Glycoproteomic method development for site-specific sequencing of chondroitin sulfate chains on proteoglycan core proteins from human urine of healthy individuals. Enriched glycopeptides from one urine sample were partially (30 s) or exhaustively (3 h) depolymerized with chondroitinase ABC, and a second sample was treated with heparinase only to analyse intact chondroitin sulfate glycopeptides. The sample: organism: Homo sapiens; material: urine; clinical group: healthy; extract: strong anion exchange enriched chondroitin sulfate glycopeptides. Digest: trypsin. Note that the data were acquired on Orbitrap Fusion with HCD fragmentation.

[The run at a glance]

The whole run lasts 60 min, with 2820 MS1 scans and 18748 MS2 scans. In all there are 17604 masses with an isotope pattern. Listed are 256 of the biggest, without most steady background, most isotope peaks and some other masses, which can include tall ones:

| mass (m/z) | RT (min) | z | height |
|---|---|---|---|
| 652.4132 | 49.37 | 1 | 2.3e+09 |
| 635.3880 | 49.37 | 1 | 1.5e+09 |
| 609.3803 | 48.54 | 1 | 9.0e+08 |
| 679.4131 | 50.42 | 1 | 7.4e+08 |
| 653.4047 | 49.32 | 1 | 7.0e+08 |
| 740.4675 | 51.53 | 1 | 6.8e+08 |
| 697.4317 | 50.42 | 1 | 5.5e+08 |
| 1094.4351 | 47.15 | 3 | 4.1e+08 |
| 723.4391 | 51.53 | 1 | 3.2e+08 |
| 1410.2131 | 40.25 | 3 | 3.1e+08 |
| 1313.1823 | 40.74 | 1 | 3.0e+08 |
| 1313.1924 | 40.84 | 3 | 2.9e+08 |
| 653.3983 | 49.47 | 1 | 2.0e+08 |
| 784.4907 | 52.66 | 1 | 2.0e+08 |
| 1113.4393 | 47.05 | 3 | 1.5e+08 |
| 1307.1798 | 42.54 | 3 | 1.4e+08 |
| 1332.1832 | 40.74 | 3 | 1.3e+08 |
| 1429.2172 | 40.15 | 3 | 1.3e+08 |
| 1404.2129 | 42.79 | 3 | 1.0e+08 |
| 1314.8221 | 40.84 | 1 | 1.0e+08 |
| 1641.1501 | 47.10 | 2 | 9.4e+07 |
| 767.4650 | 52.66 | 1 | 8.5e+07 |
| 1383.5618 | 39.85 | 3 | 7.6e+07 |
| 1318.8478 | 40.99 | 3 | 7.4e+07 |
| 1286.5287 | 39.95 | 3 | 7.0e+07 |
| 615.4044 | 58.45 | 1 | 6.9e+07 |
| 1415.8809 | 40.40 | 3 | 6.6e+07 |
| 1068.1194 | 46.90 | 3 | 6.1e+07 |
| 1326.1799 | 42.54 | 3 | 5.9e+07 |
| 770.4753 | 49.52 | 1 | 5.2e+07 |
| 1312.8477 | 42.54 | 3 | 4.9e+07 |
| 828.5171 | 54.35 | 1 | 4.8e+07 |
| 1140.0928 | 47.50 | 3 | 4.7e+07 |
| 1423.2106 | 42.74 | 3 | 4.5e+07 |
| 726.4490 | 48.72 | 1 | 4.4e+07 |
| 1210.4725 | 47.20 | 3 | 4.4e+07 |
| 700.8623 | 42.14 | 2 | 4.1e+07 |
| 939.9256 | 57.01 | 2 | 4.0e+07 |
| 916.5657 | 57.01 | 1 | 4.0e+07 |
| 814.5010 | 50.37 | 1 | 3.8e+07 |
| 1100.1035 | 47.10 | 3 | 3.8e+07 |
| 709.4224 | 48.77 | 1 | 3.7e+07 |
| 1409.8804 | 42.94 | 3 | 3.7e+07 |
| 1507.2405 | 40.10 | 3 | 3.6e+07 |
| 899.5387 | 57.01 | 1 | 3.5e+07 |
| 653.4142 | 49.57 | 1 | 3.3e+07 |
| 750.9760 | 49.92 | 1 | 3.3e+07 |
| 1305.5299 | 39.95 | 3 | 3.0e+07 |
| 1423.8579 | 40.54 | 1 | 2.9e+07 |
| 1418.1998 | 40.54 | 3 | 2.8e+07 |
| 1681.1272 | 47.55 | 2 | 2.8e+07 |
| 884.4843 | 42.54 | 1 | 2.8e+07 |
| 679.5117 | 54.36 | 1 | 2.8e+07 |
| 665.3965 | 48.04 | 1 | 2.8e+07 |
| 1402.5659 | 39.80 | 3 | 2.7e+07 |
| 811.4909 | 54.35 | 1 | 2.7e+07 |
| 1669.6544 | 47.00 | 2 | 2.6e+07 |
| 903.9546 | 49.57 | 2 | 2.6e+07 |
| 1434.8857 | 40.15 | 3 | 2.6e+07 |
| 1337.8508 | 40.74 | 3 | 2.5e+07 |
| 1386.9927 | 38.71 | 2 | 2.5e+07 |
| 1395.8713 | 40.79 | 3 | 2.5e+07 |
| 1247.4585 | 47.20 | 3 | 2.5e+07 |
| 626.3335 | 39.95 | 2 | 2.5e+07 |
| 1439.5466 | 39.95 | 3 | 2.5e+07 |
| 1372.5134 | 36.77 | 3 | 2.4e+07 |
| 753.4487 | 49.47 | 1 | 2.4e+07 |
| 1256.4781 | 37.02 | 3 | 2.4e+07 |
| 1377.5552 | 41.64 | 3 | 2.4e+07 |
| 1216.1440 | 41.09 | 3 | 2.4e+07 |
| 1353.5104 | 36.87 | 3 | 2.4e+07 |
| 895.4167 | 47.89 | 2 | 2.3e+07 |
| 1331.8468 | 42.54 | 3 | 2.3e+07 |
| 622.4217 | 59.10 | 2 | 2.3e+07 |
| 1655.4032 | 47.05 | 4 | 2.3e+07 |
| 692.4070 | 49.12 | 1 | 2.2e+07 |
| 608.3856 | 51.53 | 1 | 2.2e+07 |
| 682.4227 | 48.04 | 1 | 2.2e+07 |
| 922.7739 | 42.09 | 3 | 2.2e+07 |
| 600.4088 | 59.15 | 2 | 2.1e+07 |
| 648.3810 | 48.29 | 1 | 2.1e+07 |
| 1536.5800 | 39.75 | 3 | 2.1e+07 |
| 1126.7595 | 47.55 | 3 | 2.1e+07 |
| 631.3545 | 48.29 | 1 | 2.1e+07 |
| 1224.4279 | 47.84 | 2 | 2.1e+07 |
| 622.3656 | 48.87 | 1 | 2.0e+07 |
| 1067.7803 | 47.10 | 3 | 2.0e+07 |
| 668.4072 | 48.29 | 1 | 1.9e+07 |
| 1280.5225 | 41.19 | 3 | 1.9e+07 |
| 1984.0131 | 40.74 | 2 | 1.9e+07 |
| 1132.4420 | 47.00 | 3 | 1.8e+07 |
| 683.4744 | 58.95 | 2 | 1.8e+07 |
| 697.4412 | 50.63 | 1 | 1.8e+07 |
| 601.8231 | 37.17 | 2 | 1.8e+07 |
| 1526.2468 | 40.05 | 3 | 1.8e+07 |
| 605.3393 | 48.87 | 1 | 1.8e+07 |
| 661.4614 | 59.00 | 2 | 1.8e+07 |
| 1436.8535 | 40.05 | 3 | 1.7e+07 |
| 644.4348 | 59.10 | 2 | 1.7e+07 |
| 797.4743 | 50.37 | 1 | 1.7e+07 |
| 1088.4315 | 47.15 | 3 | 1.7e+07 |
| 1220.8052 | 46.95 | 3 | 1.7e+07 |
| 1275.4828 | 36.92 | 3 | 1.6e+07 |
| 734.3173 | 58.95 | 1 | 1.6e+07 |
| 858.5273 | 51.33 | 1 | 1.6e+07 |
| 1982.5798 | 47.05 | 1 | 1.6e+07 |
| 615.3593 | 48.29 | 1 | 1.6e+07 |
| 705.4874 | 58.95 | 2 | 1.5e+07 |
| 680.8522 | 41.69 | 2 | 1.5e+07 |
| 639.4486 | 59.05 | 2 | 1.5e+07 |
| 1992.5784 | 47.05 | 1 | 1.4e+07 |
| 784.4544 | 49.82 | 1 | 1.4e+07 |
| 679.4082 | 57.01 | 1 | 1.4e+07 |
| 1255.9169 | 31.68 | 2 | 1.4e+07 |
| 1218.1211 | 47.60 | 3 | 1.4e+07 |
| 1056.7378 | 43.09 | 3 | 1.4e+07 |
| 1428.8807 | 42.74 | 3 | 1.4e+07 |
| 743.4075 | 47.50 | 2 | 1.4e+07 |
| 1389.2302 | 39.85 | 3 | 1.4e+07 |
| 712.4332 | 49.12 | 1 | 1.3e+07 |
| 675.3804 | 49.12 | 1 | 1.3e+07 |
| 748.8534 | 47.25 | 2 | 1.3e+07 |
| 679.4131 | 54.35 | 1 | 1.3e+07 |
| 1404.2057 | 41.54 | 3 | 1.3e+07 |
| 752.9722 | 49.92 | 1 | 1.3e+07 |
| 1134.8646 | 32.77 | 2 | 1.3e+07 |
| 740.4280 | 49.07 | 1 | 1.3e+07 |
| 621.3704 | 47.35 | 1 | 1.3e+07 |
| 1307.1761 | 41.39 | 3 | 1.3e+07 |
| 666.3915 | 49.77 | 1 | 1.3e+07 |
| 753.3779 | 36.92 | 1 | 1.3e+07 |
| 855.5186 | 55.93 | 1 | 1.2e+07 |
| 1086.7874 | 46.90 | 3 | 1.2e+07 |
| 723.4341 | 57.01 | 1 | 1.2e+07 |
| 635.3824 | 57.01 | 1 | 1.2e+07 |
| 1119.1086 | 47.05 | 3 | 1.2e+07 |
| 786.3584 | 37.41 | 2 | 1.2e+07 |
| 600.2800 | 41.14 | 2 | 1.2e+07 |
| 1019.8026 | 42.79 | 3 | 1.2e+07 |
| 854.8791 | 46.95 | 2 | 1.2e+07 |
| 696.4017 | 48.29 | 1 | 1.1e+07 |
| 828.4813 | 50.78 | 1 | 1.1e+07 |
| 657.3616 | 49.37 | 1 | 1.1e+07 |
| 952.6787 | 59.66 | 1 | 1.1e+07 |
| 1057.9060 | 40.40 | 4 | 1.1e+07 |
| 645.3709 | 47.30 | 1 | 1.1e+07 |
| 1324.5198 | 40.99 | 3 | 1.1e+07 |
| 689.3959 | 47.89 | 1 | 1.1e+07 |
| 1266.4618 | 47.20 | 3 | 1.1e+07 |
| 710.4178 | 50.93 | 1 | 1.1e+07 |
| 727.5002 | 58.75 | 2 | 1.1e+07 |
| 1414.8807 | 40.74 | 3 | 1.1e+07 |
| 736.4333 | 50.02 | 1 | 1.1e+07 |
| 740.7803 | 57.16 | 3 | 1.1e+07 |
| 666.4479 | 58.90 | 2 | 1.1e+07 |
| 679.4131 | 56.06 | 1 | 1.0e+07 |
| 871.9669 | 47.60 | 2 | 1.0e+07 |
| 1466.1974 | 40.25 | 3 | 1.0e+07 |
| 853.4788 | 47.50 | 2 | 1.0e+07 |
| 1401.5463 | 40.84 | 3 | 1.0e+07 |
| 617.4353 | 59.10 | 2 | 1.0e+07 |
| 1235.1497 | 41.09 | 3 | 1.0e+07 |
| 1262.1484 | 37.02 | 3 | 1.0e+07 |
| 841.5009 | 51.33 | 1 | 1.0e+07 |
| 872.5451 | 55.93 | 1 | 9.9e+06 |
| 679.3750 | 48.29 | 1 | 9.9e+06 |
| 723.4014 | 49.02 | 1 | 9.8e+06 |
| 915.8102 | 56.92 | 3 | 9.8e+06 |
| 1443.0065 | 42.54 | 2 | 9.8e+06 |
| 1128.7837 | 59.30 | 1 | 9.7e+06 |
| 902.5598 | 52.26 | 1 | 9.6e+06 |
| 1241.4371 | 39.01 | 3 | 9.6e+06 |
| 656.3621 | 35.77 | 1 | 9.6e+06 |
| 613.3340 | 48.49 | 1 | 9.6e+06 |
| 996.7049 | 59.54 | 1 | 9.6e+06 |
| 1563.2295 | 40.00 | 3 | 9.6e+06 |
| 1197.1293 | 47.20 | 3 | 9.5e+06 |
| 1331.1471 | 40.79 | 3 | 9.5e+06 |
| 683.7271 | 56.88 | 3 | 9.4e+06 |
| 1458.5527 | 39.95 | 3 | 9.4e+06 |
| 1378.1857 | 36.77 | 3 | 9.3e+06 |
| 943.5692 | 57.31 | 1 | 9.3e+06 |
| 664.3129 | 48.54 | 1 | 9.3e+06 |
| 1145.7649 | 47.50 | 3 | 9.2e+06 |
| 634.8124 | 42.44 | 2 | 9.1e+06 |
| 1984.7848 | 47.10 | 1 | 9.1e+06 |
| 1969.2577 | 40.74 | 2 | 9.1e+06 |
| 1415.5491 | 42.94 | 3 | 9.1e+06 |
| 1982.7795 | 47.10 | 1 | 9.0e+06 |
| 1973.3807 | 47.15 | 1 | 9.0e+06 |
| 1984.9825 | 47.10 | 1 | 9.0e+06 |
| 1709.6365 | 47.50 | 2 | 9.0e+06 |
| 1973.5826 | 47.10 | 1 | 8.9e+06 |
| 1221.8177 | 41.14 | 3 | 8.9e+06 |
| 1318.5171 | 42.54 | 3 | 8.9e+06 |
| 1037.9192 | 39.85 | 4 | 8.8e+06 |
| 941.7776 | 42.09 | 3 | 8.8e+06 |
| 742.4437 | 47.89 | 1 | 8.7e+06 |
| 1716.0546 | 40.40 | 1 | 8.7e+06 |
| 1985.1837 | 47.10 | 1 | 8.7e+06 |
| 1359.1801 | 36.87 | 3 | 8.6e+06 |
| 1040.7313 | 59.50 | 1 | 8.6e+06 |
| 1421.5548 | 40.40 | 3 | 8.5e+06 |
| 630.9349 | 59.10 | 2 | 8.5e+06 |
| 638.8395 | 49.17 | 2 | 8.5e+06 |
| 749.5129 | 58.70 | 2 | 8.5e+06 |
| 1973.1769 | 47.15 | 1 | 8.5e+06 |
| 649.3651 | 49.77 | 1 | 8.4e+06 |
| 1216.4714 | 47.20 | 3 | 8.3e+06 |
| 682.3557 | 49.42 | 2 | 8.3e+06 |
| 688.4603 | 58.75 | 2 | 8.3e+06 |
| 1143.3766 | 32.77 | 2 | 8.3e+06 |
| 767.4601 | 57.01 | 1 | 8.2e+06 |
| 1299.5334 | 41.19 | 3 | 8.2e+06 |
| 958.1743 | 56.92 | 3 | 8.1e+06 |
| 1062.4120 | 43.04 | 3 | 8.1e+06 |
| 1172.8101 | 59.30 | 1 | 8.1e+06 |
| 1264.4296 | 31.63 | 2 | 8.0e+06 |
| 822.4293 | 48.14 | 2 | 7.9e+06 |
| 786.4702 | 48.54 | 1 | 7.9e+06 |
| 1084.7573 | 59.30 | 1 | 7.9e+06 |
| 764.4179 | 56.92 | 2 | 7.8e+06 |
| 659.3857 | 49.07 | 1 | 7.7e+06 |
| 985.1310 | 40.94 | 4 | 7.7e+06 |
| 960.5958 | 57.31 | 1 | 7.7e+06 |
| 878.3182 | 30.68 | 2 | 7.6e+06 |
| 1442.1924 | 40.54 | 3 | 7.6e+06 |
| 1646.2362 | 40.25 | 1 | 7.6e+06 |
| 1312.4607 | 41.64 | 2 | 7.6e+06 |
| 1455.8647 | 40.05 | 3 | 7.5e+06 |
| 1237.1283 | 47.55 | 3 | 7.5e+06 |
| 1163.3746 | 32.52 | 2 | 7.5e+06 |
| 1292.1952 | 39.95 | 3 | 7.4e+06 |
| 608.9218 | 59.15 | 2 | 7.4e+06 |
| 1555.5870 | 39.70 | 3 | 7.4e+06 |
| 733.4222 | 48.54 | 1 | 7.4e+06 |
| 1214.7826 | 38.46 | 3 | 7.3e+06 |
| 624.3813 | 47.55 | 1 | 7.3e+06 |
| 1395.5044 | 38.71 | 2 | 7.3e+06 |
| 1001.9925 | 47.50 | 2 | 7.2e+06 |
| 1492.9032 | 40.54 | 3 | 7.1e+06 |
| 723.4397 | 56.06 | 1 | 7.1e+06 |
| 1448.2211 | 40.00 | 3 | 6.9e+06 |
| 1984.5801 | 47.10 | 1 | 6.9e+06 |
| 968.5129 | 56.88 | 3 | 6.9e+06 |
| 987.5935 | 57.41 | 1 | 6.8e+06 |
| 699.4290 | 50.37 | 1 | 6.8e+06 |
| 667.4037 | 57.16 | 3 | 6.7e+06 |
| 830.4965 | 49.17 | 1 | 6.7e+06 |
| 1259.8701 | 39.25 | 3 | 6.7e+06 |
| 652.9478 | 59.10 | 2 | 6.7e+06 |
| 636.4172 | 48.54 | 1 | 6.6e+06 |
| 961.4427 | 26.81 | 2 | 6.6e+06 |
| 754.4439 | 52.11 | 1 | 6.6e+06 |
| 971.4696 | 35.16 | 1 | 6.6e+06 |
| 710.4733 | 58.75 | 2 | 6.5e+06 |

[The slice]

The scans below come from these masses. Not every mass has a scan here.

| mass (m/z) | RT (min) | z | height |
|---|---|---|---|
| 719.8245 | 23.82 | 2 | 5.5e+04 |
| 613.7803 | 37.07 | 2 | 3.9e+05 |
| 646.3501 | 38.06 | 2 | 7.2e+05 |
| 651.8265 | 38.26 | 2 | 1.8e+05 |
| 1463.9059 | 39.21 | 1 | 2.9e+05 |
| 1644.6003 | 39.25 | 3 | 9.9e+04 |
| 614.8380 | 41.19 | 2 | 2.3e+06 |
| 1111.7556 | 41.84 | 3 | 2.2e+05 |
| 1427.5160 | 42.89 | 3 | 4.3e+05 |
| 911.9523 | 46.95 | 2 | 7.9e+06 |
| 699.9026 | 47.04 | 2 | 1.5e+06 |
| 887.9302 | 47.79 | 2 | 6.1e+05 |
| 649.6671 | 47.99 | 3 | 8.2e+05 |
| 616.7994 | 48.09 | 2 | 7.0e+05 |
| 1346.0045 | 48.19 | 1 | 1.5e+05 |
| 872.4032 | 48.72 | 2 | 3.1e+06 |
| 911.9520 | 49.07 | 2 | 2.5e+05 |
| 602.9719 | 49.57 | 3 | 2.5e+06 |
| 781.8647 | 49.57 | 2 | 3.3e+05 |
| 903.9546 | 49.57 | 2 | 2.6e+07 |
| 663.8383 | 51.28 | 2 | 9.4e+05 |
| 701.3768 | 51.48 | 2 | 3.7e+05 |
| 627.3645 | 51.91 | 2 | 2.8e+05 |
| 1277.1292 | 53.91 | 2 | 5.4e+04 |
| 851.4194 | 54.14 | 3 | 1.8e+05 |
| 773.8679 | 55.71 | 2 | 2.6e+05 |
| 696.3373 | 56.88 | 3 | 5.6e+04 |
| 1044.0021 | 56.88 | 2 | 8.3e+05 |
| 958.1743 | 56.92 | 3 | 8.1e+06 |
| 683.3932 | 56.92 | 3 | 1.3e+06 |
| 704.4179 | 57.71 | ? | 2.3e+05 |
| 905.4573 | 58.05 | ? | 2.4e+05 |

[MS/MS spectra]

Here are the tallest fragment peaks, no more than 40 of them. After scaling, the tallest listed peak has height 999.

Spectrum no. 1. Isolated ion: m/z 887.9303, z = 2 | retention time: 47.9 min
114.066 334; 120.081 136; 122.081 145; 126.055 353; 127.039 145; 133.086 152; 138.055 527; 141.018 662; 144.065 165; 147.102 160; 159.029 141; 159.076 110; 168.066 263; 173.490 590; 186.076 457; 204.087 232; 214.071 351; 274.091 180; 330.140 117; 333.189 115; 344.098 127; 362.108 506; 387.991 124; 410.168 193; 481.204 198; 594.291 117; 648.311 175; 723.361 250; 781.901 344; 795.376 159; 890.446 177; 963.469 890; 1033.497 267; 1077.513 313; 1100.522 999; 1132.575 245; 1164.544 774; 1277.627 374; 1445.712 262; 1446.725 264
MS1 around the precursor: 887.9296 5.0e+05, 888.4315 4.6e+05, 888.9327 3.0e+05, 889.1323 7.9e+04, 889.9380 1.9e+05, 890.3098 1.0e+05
Leading candidate: ASGNPALSNPAFWEASR
Confidence in the match: 99%
Fragment matches: y8 963.469, y10 1164.544, y11 1277.627, y9 1077.513, y13 13C 1446.725, y13 1445.712, y13²⁺ 723.361, b6-NH3 481.204, b5-NH3 410.168, y5 648.311, y6 795.376, immonium F 120.081, b4 330.140, b7-NH3 594.291, y3 333.189, b2 159.076

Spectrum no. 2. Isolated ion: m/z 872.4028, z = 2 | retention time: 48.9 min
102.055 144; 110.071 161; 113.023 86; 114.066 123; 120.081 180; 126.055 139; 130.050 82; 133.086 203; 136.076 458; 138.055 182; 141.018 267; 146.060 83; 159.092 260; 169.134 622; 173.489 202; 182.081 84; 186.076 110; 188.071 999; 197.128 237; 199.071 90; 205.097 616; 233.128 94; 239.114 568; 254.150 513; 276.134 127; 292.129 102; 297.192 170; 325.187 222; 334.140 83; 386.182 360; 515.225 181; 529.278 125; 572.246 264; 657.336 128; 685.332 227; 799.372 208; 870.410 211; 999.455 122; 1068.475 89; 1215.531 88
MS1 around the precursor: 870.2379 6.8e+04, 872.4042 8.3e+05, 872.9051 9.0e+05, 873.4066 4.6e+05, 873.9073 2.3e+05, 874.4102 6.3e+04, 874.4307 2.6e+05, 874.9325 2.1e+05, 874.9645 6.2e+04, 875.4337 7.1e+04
Leading candidate: THFEGINAESEPVGAW
Confidence in the match: 99%
Fragment matches: PV-CO internal 169.134, y1 205.097, b2 239.114, PVG internal 254.150, b3 386.182, b5 572.246, immonium W 159.092, PV internal 197.128, b6 685.332, PVGA internal 325.187, b8 870.410, b7 799.372, b4 515.225, immonium F 120.081, immonium H 110.071, immonium E 102.055, a6 657.336, y2 276.134, y5 529.278, b9 999.455, b10-H2O 1068.475, b11 1215.531, FEG internal 334.140

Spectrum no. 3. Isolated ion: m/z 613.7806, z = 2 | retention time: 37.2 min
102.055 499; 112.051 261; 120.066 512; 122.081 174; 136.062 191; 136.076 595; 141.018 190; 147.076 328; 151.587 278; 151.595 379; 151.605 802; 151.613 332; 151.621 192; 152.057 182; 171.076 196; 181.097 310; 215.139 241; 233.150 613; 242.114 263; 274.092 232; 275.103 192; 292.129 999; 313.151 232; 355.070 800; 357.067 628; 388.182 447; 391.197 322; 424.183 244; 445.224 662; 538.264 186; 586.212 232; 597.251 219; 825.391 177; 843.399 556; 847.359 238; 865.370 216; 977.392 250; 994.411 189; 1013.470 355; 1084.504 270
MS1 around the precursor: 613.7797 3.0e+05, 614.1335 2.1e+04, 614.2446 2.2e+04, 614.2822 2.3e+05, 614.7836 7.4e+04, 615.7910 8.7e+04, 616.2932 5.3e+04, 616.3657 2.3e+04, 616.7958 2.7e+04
Leading candidate: YQVSGDNTELT
Confidence in the match: 99%
Fragment matches: b2 292.129, y4-H2O 445.224, y2 233.150, immonium Y 136.076, y1 120.066, y1-H2O 102.055, b3 391.197, b9-NH3 977.392, y2-H2O 215.139, b8-H2O 847.359, b8 865.370, b2-NH3 275.103, b9 994.411

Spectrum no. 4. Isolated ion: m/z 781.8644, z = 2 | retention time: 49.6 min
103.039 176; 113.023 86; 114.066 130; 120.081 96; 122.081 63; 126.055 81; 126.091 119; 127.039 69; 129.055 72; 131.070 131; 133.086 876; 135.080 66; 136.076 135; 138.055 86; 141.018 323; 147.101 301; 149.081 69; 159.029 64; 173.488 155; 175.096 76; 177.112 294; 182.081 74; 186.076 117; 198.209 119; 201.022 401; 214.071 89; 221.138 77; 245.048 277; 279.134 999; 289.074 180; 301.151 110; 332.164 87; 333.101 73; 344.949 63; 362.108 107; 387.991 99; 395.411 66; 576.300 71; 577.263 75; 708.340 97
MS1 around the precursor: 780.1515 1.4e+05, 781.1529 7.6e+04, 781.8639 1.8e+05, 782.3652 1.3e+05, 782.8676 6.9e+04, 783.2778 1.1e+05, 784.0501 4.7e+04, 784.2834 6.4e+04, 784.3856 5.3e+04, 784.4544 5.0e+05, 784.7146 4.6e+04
Leading candidate: M[+15.9949]ALFQTPSYTQPY
Confidence in the match: 65%
Fragment matches: y2 279.134, immonium Y 136.076, b6 708.340, immonium F 120.081, b3 332.164, PSYTQ internal 577.263, y1 182.081

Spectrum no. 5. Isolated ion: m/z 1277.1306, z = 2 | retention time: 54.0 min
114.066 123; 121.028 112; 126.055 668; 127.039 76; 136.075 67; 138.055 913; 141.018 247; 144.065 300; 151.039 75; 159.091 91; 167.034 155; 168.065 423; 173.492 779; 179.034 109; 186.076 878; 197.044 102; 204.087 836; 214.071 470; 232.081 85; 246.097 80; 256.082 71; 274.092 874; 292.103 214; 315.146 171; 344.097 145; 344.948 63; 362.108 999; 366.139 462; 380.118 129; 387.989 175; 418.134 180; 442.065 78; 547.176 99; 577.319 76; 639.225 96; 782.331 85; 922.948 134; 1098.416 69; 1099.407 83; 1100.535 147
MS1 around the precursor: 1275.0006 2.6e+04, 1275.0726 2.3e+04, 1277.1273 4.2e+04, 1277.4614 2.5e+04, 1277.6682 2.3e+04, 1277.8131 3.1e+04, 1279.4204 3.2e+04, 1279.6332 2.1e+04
Leading candidate: WQYQPQATLTLNNIVNYQDDK at M+1
Confidence in the match: 40%
Fragment matches: b2 315.146, immonium W 159.091, y6 782.331, immonium Y 136.075

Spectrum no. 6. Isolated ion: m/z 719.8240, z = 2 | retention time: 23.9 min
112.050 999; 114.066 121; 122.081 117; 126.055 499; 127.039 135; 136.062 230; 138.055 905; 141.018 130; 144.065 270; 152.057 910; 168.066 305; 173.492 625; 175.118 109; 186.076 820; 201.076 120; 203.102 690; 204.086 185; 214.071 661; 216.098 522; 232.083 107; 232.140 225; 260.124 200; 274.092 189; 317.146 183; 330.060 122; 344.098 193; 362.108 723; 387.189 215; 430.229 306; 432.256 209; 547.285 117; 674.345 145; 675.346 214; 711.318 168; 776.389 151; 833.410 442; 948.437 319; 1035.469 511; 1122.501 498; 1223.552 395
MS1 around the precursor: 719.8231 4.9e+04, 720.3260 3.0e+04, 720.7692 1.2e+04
Leading candidate: TNTSSDGTQDSIGR
Confidence in the match: 99%
Fragment matches: b2 216.098, y10 1035.469, y11 1122.501, y8 833.410, y12 1223.552, y9 948.437, y2 232.140, y6 675.346, y4 432.256, b3 317.146, y7 776.389, y5 547.285, y1 175.118

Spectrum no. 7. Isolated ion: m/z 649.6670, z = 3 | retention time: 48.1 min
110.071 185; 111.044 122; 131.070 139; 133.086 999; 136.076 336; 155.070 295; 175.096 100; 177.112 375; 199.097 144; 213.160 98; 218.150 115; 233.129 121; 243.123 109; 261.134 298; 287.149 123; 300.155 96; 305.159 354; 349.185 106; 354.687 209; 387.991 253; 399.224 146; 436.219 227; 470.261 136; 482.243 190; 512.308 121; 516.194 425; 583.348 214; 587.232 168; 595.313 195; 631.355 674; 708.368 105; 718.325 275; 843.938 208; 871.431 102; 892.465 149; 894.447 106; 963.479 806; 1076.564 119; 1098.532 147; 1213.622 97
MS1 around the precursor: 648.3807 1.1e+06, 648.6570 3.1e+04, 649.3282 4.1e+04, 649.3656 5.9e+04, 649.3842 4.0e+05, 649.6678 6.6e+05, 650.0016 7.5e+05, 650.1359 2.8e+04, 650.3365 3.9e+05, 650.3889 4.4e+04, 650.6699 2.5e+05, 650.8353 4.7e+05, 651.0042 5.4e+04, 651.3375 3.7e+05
Leading candidate: YPGTTTIHLPYNELEAK
Confidence in the match: 90%
Fragment matches: y8 963.479, immonium Y 136.076, b8²⁺ 436.219, y15²⁺ 843.938, y16³⁺ 595.313, y8²⁺ 482.243, immonium H 110.071, y16²⁺ 892.465, a2 233.129, y9 1076.564, y2 218.150, b8 871.431, y10 1213.622

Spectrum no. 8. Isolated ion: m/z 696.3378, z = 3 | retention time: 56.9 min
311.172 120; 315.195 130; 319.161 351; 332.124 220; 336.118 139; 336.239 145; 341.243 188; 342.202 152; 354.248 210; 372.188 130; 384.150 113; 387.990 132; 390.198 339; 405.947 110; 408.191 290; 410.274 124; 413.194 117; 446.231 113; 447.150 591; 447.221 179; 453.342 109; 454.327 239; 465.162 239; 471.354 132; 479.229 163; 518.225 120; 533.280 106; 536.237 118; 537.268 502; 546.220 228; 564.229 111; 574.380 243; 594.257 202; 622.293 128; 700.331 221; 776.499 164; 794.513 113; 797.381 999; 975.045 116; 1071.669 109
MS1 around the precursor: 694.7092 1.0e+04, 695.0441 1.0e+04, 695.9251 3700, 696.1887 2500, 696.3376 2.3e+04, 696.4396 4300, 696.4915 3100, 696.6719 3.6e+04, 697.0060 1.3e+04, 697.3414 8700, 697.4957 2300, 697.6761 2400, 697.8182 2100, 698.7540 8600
Leading candidate: EGYDVILDANTVPYFADGK
Confidence in the match: 90%
Fragment matches: y7 797.381, b4-H2O 447.150, y5 537.268, y3 319.161, y4 390.198, PYF internal 408.191, b4 465.162, b5-H2O 546.220, y6 700.331, b3-H2O 332.124, PYFAD internal 594.257, PYFA internal 479.229, ILD internal 342.202, GYD internal 336.118, y4-H2O 372.188, a5 536.237, b5 564.229

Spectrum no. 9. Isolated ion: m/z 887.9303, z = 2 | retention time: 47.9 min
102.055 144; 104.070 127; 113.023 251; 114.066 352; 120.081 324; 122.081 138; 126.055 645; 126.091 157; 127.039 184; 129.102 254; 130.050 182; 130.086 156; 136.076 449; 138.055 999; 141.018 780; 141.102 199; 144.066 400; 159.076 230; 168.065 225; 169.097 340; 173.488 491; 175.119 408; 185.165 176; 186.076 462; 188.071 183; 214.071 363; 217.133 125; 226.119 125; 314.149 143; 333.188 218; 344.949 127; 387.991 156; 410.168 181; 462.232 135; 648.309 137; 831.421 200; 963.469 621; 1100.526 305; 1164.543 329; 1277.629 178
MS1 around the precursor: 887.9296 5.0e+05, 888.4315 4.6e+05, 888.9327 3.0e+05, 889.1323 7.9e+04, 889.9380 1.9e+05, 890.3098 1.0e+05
Same precursor as scan 1 and at about the same time. Recurring here: scan 1's b2, y3, y5, y8, y10 and y11.
Leading candidate: ASGNPALSNPAFWEASR
Confidence in the match: 99%
Fragment matches: y8 963.469, y1 175.119, y10 1164.543, immonium F 120.081, b2 159.076, y3 333.188, b5-NH3 410.168, y11 1277.629, immonium E 102.055, y5 648.309, y4 462.232

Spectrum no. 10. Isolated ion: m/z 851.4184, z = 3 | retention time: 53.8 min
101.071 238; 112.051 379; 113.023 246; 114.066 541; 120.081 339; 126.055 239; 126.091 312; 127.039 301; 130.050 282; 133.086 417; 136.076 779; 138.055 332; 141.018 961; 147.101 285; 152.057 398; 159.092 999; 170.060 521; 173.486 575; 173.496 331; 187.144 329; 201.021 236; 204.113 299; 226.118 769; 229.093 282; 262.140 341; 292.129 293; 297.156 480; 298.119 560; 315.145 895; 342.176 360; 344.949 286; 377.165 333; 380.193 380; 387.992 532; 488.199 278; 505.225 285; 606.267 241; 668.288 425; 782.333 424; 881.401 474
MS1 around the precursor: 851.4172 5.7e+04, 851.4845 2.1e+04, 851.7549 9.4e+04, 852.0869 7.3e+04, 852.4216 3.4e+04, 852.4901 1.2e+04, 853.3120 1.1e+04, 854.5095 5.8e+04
Leading candidate: WQYQPQATLTLNNIVNYQDDK
Confidence in the match: 90%
Fragment matches: immonium W 159.092, b2 315.145, immonium Y 136.076, b2-NH3 298.119, PQA internal 297.156, y7 881.401, y5 668.288, y6 782.333, LNN internal 342.176, y2 262.140, y3 377.165, y4 505.225, y4-NH3 488.199, b4 606.267, immonium Q 101.071

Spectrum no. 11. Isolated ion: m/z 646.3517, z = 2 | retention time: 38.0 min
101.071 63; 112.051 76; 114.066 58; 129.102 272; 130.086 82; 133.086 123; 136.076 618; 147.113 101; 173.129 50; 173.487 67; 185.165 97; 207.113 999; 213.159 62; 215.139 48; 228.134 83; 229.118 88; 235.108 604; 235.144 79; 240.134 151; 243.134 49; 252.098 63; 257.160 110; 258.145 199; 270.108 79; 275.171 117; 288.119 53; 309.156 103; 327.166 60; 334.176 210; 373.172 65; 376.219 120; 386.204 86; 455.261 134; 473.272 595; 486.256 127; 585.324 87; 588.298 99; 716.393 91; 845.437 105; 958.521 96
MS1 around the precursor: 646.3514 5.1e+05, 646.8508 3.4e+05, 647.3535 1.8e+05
Leading candidate: AYVLEKDPTQK
Confidence in the match: 99%
Fragment matches: a2 207.113, immonium Y 136.076, b2 235.108, y4 473.272, y1-H2O 129.102, b3 334.176, y2-NH3 258.145, y4-H2O 455.261, LEKD internal 486.256, y3 376.219, y2 275.171, y2-H2O 257.160, y7 845.437, PTQ-H2O internal 309.156, y1 147.113, y5 588.298, VL-CO internal 185.165, y8 958.521, y6 716.393, y1-NH3 130.086, EKD internal 373.172, immonium Q 101.071, VL internal 213.159, PTQ internal 327.166, LE internal 243.134, LE-CO internal 215.139

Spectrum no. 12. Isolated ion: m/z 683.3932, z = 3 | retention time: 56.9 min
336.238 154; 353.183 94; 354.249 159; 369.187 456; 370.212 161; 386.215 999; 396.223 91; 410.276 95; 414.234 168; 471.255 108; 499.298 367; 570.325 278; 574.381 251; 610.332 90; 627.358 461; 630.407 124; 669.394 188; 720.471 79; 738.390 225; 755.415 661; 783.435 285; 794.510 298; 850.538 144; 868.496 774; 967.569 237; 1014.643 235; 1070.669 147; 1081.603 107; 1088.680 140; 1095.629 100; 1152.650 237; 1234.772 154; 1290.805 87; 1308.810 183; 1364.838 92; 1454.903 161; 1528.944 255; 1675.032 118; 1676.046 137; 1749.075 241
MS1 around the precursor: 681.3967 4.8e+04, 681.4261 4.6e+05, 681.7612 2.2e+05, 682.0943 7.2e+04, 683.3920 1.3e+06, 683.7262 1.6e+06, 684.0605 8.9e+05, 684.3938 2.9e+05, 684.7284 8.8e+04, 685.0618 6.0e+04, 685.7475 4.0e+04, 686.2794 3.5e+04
Leading candidate: ADKVGVVNIGQVLQQIPNR
Confidence in the match: 99%
Fragment matches: y3 386.215, y7 868.496, y6 755.415, y5 627.358, y3-NH3 369.187, y4 499.298, b8 783.435, b6 570.325, y8 967.569, y10 1152.650, y6-NH3 738.390, b7 669.394, b4 414.234, b5 471.255, b11 1081.603, y9 1095.629, b4-H2O 396.223, y5-NH3 610.332

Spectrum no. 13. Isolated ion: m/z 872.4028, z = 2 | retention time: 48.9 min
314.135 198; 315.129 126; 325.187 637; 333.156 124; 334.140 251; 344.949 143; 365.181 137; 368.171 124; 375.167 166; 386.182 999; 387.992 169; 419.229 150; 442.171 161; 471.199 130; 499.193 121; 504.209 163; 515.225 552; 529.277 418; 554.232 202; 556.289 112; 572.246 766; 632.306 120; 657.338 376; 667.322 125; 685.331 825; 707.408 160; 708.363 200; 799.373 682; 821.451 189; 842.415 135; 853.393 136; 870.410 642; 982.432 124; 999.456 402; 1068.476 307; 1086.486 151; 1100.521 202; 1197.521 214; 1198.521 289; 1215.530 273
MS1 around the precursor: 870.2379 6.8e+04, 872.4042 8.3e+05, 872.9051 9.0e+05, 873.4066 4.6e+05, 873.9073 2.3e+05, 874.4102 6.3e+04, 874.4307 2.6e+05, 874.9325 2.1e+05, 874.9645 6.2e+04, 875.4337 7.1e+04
Same precursor as scan 2 and at about the same time. The peaks in common include that scan's b4, b5, b6, b7, b8, b9, b11 and y5.
Leading candidate: THFEGINAESEPVGAW
Confidence in the match: 99%
Fragment matches: b3 386.182, b6 685.331, b5 572.246, b7 799.373, b8 870.410, PVGA internal 325.187, b4 515.225, y5 529.277, b9 999.456, a6 657.338, b10-H2O 1068.476, b11-H2O 13C 1198.521, b11 1215.530, FEG internal 334.140, b11-H2O 1197.521, b5-H2O 554.232, SEP internal 314.135, b10 1086.486, a8 842.415, HFEG internal 471.199, NAE internal 315.129, b6-H2O 667.322, b9-NH3 982.432, b3-H2O 368.171, y3 333.156

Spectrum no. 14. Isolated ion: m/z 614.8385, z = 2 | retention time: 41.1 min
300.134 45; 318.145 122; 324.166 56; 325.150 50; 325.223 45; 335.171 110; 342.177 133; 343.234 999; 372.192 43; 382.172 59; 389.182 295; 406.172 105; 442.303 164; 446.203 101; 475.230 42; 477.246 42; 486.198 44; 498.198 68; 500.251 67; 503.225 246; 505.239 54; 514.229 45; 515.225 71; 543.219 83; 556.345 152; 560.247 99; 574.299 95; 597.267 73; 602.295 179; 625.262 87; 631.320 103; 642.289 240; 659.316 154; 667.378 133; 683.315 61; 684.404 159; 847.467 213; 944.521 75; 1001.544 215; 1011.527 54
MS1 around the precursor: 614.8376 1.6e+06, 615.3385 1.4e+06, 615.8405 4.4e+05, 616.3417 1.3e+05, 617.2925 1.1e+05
Leading candidate: NIGPYQNVPVK
Confidence in the match: 99%
Fragment matches: y3 343.234, PYQ internal 389.182, PYQN internal 503.225, y9 1001.544, y7 847.467, PYQNV internal 602.295, y4 442.303, y6 684.404, y5 556.345, QNV internal 342.177, y6-NH3 667.378, GPY internal 318.145, YQN internal 406.172, GPYQ internal 446.203, y8 944.521, YQNV internal 505.239, y3-H2O 325.223

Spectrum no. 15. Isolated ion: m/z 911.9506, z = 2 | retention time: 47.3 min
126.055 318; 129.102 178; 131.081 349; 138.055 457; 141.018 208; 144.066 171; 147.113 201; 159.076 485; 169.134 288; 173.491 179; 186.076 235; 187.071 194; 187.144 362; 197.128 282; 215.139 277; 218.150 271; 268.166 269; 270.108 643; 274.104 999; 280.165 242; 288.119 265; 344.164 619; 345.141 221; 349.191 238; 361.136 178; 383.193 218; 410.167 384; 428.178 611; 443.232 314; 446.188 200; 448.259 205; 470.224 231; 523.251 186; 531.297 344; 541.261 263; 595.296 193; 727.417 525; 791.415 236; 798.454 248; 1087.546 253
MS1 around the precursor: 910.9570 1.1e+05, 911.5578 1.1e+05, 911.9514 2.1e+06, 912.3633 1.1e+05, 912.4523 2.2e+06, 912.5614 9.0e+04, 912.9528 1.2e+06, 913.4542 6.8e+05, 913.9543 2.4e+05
Leading candidate: SADATLLSSDAPVM[+15.9949]VMAK
Confidence in the match: 99%
Fragment matches: b3 274.104, DAT-H2O internal 270.108, PVM[+15.9949] internal 344.164, b5-H2O 428.178, y7-CH4SO 727.417, b2 159.076, a2 131.081, y5-CH4SO 531.297, PVM[+15.9949]V internal 443.232, y2 218.150, APV internal 268.166, DAT internal 288.119, b6-H2O 541.261, y11-CH4SO 1087.546, y8-CH4SO 798.454, y3 349.191, y7 791.415, b4 345.141, DAPV internal 383.193, y4 448.259, y1 147.113, b5 446.188, y5 595.296, SSDA internal 361.136, y1-H2O 129.102

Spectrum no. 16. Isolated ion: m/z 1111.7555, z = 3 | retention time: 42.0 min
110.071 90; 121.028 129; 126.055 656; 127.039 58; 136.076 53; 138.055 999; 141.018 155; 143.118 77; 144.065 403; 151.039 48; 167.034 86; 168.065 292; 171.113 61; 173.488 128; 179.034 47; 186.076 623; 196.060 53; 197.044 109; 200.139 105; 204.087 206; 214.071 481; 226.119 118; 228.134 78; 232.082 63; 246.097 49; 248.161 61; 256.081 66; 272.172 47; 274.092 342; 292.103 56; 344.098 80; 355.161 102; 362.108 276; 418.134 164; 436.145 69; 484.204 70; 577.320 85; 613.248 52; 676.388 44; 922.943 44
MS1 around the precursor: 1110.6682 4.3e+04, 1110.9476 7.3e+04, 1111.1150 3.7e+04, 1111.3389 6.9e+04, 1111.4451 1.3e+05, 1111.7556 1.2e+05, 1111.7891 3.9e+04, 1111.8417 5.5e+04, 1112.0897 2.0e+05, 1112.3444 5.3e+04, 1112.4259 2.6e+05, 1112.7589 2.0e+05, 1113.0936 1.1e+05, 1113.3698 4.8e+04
Leading candidate: not identified

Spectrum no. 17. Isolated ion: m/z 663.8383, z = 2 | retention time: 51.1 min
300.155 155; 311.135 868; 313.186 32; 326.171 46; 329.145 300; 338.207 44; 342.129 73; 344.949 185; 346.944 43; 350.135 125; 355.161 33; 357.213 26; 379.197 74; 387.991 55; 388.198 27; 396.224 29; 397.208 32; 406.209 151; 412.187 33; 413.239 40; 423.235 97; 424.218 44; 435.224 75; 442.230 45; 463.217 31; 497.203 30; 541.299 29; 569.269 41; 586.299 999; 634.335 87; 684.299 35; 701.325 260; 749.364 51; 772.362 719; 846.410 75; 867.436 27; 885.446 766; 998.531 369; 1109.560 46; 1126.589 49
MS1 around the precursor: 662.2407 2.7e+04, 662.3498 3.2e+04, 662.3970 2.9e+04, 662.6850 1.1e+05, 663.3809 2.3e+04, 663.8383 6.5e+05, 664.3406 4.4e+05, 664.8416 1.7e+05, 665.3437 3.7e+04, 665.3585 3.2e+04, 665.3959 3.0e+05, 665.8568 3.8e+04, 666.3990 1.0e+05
Leading candidate: EAQLLADYFTR
Confidence in the match: 99%
Fragment matches: y4 586.299, b3-H2O 311.135, y7 885.446, y6 772.362, y8 998.531, b3 329.145, y5 701.325, LAD internal 300.155, y3-NH3 406.209, ADY internal 350.135, y3 423.235, y9 1126.589, y9-NH3 1109.560, b4 442.230, b4-H2O 424.218, y4-NH3 569.269, LLAD internal 413.239, y5-NH3 684.299, YFT internal 412.187, AQL internal 313.186, LADY internal 463.217, ADYF internal 497.203, y7-H2O 867.436

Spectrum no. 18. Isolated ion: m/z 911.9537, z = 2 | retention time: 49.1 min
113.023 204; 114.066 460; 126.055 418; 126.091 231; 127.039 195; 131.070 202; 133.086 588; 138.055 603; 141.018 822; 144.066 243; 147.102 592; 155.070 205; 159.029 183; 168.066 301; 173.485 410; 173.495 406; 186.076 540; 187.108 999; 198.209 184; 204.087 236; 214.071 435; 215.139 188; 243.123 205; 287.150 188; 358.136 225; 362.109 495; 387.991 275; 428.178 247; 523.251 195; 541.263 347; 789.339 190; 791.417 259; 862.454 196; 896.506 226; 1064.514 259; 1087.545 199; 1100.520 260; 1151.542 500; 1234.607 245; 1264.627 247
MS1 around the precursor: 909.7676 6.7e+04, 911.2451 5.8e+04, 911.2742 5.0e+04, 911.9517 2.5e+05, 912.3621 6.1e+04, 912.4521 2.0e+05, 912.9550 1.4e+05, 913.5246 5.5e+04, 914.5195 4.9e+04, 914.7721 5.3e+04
Leading candidate: SADATLLSSDAPVMVM[+15.9949]AK
Confidence in the match: 50%
Other contenders: SADATLLSSDAPVM[+15.9949]VMAK (confidence 40%)
The site of the modification is ambiguous.
Fragment matches (best match): y11 1151.542, b6-H2O 541.263, y7 791.417, y10 1064.514, b5-H2O 428.178, y12 1264.627, y11-CH4SO 1087.545, y8 862.454

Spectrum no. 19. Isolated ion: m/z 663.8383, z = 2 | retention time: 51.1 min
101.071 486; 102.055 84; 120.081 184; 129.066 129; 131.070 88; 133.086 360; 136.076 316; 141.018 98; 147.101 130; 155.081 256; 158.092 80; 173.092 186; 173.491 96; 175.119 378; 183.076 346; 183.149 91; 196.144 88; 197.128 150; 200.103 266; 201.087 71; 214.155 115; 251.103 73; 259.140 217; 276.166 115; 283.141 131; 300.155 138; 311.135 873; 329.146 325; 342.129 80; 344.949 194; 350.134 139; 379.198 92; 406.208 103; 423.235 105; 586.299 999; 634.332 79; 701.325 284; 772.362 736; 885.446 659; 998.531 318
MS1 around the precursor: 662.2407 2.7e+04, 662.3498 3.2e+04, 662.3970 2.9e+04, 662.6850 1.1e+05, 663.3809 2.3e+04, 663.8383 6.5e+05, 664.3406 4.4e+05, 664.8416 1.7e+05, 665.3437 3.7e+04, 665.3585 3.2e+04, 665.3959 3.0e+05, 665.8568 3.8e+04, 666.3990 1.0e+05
The same precursor as scan 17 and at about the same time. The peaks in common include scan 17's b3, y3, y4, y5, y6, y7 and y8.
Leading candidate: EAQLLADYFTR
Confidence in the match: 99%
Fragment matches: y4 586.299, b3-H2O 311.135, y6 772.362, y7 885.446, immonium Q 101.071, y1 175.119, b2-H2O 183.076, b3 329.146, y8 998.531, immonium Y 136.076, y5 701.325, AQ internal 200.103, y2-NH3 259.140, a2 173.092, immonium F 120.081, ADY internal 350.134, LAD internal 300.155, y2 276.166, y3 423.235, y3-NH3 406.208, a1 102.055, y1-NH3 158.092, b2 201.087

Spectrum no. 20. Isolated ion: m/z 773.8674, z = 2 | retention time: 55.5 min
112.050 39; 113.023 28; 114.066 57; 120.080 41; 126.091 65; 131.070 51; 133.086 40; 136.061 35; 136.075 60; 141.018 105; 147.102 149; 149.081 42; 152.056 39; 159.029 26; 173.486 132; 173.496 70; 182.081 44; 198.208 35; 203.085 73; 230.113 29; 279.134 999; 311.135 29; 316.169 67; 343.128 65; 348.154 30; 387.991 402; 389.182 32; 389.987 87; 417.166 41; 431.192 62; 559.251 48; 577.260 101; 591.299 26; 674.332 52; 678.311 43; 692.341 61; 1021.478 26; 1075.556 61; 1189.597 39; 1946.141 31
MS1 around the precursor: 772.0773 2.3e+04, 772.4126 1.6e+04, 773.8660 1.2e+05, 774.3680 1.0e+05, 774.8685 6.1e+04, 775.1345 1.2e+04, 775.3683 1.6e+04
Leading candidate: MALFQTPSYTQPY
Confidence in the match: 99%
Fragment matches: y2 279.134, PSYTQ internal 577.260, b2 203.085, b3 316.169, b6 692.341, immonium Y 136.075, b6-H2O 674.332, y1 182.081, immonium F 120.080, y3-H2O 389.182, PSY internal 348.154, QT internal 230.113, b9-H2O 1021.478, b5 591.299

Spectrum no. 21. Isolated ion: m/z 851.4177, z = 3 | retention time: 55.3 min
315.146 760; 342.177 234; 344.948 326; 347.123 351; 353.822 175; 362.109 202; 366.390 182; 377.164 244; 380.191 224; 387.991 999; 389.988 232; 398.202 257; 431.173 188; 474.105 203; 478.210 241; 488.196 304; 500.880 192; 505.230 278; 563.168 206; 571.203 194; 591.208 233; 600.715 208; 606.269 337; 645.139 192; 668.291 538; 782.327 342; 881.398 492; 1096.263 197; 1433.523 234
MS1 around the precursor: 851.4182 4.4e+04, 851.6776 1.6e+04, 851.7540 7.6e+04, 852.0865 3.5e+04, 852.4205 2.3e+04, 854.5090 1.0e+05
Same precursor as scan 10. Shared peaks include that scan's b2, b4, y3, y4, y5, y6 and y7.
Leading candidate: WQYQPQATLTLNNIVNYQDDK
Confidence in the match: 90%
Fragment matches: b2 315.146, y5 668.291, y7 881.398, y6 782.327, b4 606.269, y4-NH3 488.196, y4 505.230, PQAT internal 398.202, y3 377.164, b3 478.210, LNN internal 342.177

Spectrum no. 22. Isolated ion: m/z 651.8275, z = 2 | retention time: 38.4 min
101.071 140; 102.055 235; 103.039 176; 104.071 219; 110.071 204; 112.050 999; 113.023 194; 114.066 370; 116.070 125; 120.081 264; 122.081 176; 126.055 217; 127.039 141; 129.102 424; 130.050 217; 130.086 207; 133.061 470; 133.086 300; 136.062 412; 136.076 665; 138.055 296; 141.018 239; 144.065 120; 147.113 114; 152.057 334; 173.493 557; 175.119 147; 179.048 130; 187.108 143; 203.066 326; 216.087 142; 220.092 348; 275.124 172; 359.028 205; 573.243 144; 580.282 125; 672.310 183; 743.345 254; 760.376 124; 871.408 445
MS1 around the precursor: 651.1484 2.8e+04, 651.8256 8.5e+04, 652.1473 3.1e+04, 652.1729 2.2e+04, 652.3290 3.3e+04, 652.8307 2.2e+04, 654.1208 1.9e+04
Leading candidate: YQSHGVAQIVSN
Confidence in the match: 99%
Fragment matches: immonium Y 136.076, y1 133.061, b8 871.408, y2 220.092, y2-NH3 203.066, b7 743.345, immonium H 110.071, b6 672.310, b5 573.243, immonium Q 101.071

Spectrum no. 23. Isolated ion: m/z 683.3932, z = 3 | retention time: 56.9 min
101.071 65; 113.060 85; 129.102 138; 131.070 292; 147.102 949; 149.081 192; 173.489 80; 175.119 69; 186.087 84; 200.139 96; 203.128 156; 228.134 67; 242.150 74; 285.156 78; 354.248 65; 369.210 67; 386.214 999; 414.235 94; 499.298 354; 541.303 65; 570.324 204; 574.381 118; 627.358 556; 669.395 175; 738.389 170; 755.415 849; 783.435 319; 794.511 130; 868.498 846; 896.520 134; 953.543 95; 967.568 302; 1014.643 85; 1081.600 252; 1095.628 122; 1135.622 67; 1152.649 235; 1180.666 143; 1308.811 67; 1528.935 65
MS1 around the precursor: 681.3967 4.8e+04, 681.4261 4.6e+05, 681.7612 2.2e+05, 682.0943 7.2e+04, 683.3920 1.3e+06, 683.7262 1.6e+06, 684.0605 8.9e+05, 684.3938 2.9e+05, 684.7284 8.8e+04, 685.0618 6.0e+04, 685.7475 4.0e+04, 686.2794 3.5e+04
Same precursor as scan 12 and at about the same time. Recurring here: scan 12's y3, y4, y5, y6, y7, y8, y9 and y10.
Leading candidate: ADKVGVVNIGQVLQQIPNR
Confidence in the match: 99%
Fragment matches: y3 386.214, y6 755.415, y7 868.498, y5 627.358, y4 499.298, b8 783.435, y8 967.568, b11 1081.600, y10 1152.649, b6 570.324, b3-H2O²⁺ 149.081, b7 669.395, y6-NH3 738.389, b12 1180.666, b9 896.520, y9 1095.628, NI-CO internal 200.139, b10 953.543, b4 414.235, GQ internal 186.087, NIG internal 285.156, LQ internal 242.150, y1 175.119, y10-NH3 1135.622, NI internal 228.134, immonium Q 101.071, b11²⁺ 541.303

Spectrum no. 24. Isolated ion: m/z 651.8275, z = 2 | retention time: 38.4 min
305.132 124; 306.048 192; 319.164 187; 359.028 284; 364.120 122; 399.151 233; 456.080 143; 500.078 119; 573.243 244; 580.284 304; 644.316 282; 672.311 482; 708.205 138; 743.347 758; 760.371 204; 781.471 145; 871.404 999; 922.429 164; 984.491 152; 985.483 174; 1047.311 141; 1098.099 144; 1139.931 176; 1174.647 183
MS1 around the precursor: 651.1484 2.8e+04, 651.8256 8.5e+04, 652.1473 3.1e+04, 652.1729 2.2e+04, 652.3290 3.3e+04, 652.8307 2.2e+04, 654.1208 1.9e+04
The same precursor as scan 22 and at about the same time. Recurring here: that scan's b5, b6, b7 and b8.
Leading candidate: YQSHGVAQIVSN
Confidence in the match: 80%
Fragment matches: b8 871.404, b7 743.347, b6 672.311, a6 644.316, b5 573.243, y3 319.164, b9 984.491

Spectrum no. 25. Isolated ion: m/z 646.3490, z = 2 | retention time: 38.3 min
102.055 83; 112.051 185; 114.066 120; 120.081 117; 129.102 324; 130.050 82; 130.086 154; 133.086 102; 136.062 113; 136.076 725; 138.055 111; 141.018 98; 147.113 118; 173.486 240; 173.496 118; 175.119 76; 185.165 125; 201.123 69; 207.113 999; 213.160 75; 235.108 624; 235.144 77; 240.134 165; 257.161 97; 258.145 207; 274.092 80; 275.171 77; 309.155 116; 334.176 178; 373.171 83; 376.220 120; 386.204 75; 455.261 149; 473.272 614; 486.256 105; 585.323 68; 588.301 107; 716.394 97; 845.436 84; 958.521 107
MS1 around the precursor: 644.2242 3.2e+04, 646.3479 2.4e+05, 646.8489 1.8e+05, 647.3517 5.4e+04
The same precursor as scan 11 and at about the same time. Recurring here: scan 11's y1, y2, y3, y4, y5, y6, y7 and y8.
Leading candidate: AYVLEKDPTQK
Confidence in the match: 99%
Fragment matches: a2 207.113, immonium Y 136.076, b2 235.108, y4 473.272, y1-H2O 129.102, y2-NH3 258.145, b3 334.176, y1-NH3 130.086, y4-H2O 455.261, VL-CO internal 185.165, y3 376.220, y1 147.113, y8 958.521, y5 588.301, LEKD internal 486.256, y2-H2O 257.161, y6 716.394, y7 845.436, immonium E 102.055, EKD internal 373.171, y2 275.171, VL internal 213.160

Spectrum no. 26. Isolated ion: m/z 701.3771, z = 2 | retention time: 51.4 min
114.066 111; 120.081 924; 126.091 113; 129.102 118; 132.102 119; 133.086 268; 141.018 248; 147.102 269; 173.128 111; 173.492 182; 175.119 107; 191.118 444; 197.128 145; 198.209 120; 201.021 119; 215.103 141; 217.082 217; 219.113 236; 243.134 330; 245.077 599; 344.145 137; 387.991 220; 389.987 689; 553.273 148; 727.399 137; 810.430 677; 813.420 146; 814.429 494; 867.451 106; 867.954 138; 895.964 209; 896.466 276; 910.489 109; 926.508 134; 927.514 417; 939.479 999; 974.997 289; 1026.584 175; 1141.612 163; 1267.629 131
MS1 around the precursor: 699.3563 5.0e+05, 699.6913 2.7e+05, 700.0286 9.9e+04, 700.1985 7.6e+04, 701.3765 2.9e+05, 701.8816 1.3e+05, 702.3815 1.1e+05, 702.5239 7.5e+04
Leading candidate: SLKEENLLVDEI
Confidence in the match: 90%
Fragment matches: b7 814.429, b8 927.514, y2-H2O 243.134, b9 1026.584, b10 1141.612, y1 132.102, a2 173.128, b8-NH3 910.489

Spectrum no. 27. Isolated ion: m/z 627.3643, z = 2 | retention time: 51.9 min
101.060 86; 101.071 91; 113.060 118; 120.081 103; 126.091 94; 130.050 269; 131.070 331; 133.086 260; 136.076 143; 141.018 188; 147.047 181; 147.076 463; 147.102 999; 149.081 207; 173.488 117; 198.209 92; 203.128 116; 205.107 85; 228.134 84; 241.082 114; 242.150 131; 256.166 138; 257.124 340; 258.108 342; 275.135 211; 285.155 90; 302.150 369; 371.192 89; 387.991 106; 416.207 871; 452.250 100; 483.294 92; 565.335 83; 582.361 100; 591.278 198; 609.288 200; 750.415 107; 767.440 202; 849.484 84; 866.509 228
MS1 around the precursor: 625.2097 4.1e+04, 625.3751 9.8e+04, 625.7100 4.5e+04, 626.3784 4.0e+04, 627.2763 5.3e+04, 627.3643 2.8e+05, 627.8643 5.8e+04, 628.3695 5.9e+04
Leading candidate: VGVVNIGQVLQQ
Confidence in the match: 99%
Fragment matches: y1 147.076, y2-NH3 258.108, y2-H2O 257.124, y1-NH3 130.050, b9 866.509, y2 275.135, b8 767.440, b3 256.166, b8-NH3 750.415, b5-NH3 452.250, b6 582.361, immonium Q 101.071, NIG internal 285.155, y3-NH3 371.192, b9-NH3 849.484, b6-NH3 565.335

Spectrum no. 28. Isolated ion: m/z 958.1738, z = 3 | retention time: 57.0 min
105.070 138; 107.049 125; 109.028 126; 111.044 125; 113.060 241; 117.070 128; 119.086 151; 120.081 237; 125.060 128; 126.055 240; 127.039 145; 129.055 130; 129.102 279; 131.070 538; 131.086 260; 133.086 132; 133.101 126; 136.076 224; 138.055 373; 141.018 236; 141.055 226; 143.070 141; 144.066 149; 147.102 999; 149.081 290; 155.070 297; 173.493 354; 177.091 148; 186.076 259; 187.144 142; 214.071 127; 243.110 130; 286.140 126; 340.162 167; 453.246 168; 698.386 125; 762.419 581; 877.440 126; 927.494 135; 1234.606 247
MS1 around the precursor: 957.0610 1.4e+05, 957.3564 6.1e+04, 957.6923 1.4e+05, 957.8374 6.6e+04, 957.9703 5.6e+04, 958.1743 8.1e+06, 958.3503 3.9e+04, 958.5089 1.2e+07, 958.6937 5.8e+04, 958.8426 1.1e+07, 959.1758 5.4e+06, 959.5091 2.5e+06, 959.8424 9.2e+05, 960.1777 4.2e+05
Leading candidate: KVNQLDTQLTLNNADTLIDPAGNLYK
Confidence in the match: 60%
Fragment matches: y7 762.419, y1-H2O 129.102, immonium Y 136.076, b4-NH3 453.246, b8 927.494, y8 877.440, b6 698.386

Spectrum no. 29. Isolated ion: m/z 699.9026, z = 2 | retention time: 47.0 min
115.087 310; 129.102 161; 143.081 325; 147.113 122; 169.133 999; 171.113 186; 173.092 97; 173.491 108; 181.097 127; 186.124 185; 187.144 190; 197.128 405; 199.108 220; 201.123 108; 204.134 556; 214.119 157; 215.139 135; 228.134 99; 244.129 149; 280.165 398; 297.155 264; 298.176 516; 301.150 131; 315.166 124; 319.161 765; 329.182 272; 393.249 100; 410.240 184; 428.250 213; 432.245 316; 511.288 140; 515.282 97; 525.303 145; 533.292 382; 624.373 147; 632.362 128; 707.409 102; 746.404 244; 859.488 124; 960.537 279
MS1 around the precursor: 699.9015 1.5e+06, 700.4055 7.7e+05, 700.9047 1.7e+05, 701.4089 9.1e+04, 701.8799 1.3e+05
Leading candidate: AATPVTINVTINGK
Confidence in the match: 90%
Fragment matches: y2 204.134, b2 143.081, a2 115.087, y2-H2O 186.124, y1-H2O 129.102, b3 244.129, y3-NH3 301.150, y1 147.113, y5-NH3 515.282

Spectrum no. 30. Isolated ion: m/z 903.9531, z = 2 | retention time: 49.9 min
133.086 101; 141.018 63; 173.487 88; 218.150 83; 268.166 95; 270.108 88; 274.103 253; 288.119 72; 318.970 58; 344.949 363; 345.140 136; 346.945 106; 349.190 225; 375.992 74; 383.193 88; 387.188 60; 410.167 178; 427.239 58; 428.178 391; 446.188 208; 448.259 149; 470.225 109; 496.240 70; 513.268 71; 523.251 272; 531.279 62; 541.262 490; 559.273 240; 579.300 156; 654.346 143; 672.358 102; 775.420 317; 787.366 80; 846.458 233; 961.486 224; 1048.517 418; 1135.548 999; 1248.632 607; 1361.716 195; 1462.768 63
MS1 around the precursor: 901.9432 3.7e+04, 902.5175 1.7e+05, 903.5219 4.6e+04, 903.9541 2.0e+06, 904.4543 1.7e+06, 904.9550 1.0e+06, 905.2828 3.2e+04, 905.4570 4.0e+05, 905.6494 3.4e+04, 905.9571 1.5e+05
Against scan 15, this peptide measures about 16.00 Da lighter. Recurring here: scan 15's b3, b4, b5, y2, y3 and y4. Moved by the same mass: scan 15's y5 to 579.300, y7 to 775.420.
Leading candidate: SADATLLSSDAPVMVMAK
Confidence in the match: 99%
Fragment matches: y11 1135.548, y12 1248.632, b6-H2O 541.262, y10 1048.517, b5-H2O 428.178, y7 775.420, b3 274.103, b6 559.273, y8 846.458, y3 349.190, y9 961.486, b5 446.188, y13 1361.716, y5 579.300, y4 448.259, b7-H2O 654.346, b4 345.140, b7 672.358, APV internal 268.166, DAPV internal 383.193, DAT-H2O internal 270.108, y2 218.150, DAT internal 288.119, y14 1462.768, a6 531.279, PVMV internal 427.239

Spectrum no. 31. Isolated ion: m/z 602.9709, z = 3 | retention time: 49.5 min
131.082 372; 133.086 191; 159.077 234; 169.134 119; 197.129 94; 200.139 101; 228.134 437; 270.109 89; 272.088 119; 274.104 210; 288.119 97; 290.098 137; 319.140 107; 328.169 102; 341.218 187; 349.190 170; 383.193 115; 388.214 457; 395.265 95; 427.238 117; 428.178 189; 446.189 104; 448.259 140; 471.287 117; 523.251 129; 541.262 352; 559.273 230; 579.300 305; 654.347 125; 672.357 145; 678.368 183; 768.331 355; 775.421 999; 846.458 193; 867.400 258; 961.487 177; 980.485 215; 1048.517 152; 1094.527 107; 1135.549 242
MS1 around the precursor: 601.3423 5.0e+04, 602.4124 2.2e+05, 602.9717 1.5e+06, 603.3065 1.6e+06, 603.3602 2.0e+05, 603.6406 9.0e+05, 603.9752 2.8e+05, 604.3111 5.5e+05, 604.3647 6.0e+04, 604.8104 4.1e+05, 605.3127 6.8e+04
Same neutral mass as scan 30, at another charge and at about the same time. The peaks in common include scan 30's y3, y4, y5, y7, y8, y9, y10 and y11.
Leading candidate: SADATLLSSDAPVMVMAK
Confidence in the match: 99%
Fragment matches: y7 775.421, y7²⁺ 388.214, a2 131.082, b6-H2O 541.262, y5 579.300, y11 1135.549, b2 159.077, b6 559.273, b3 274.104, y8 846.458, b5-H2O 428.178, y6 678.368, y9 961.487, y3 349.190, y10 1048.517, b7 672.357, y4 448.259, SSD internal 290.098, b7-H2O 654.347, PV-CO internal 169.134, SSD-H2O internal 272.088, PVMV internal 427.238, DAPV internal 383.193, b5 446.189, PVM internal 328.169, y2-H2O 200.139, DAT internal 288.119, PV internal 197.129, DAT-H2O internal 270.109

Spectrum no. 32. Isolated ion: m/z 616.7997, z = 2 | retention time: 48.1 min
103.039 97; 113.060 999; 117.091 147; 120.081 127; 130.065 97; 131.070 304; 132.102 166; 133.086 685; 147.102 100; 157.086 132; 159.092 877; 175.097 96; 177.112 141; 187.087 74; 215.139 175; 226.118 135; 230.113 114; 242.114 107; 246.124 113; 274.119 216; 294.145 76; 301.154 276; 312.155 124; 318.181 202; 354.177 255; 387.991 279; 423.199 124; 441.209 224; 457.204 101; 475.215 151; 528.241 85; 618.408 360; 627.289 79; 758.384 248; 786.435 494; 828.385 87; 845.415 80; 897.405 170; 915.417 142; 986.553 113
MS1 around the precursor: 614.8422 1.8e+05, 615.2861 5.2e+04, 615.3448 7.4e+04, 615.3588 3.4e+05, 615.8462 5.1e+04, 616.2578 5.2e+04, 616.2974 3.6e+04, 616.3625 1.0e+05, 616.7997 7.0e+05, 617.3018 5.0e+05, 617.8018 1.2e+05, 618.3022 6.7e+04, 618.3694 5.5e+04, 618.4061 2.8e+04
Leading candidate: ASTQSPQQSWL
Confidence in the match: 99%
Fragment matches: immonium W 159.092, PQQ internal 354.177, y6 758.384, QSPQ internal 441.209, y2 318.181, b9-H2O 897.405, y1 132.102, b5 475.215, b9 915.417, b3-H2O 242.114, b5-H2O 457.204, b8 828.385, y7 845.415, PQQSW internal 627.289

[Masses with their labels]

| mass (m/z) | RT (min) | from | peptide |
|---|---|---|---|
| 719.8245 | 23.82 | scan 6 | TNTSSDGTQDSIGR |
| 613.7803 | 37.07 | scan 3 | YQVSGDNTELT |
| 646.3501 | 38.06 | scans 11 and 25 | AYVLEKDPTQK |
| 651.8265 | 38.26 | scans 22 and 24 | YQSHGVAQIVSN |
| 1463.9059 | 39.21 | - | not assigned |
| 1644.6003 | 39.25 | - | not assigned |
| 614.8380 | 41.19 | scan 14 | NIGPYQNVPVK |
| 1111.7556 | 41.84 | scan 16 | not assigned |
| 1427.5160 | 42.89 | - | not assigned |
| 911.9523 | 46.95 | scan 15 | SADATLLSSDAPVM[+15.9949]VMAK |
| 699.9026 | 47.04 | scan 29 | AATPVTINVTINGK |
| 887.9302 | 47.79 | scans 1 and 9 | ASGNPALSNPAFWEASR |
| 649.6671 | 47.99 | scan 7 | YPGTTTIHLPYNELEAK |
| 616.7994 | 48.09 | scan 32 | ASTQSPQQSWL |
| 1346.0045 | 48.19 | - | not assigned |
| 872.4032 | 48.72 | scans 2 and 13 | THFEGINAESEPVGAW |
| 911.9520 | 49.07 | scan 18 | SADATLLSSDAPVMVM[+15.9949]AK (site uncertain) |
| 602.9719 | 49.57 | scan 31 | SADATLLSSDAPVMVMAK |
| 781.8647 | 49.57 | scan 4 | M[+15.9949]ALFQTPSYTQPY (uncertain) |
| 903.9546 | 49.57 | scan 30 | SADATLLSSDAPVMVMAK |
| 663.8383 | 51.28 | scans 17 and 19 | EAQLLADYFTR |
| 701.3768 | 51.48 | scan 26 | SLKEENLLVDEI |
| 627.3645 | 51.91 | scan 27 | VGVVNIGQVLQQ |
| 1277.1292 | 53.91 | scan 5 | WQYQPQATLTLNNIVNYQDDK at M+1 (only a guess) |
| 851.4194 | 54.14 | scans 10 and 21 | WQYQPQATLTLNNIVNYQDDK |
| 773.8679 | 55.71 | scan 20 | MALFQTPSYTQPY |
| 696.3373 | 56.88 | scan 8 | EGYDVILDANTVPYFADGK |
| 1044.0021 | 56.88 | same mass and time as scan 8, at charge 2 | EGYDVILDANTVPYFADGK |
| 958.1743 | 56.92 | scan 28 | KVNQLDTQLTLNNADTLIDPAGNLYK (uncertain) |
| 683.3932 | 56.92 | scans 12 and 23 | ADKVGVVNIGQVLQQIPNR |
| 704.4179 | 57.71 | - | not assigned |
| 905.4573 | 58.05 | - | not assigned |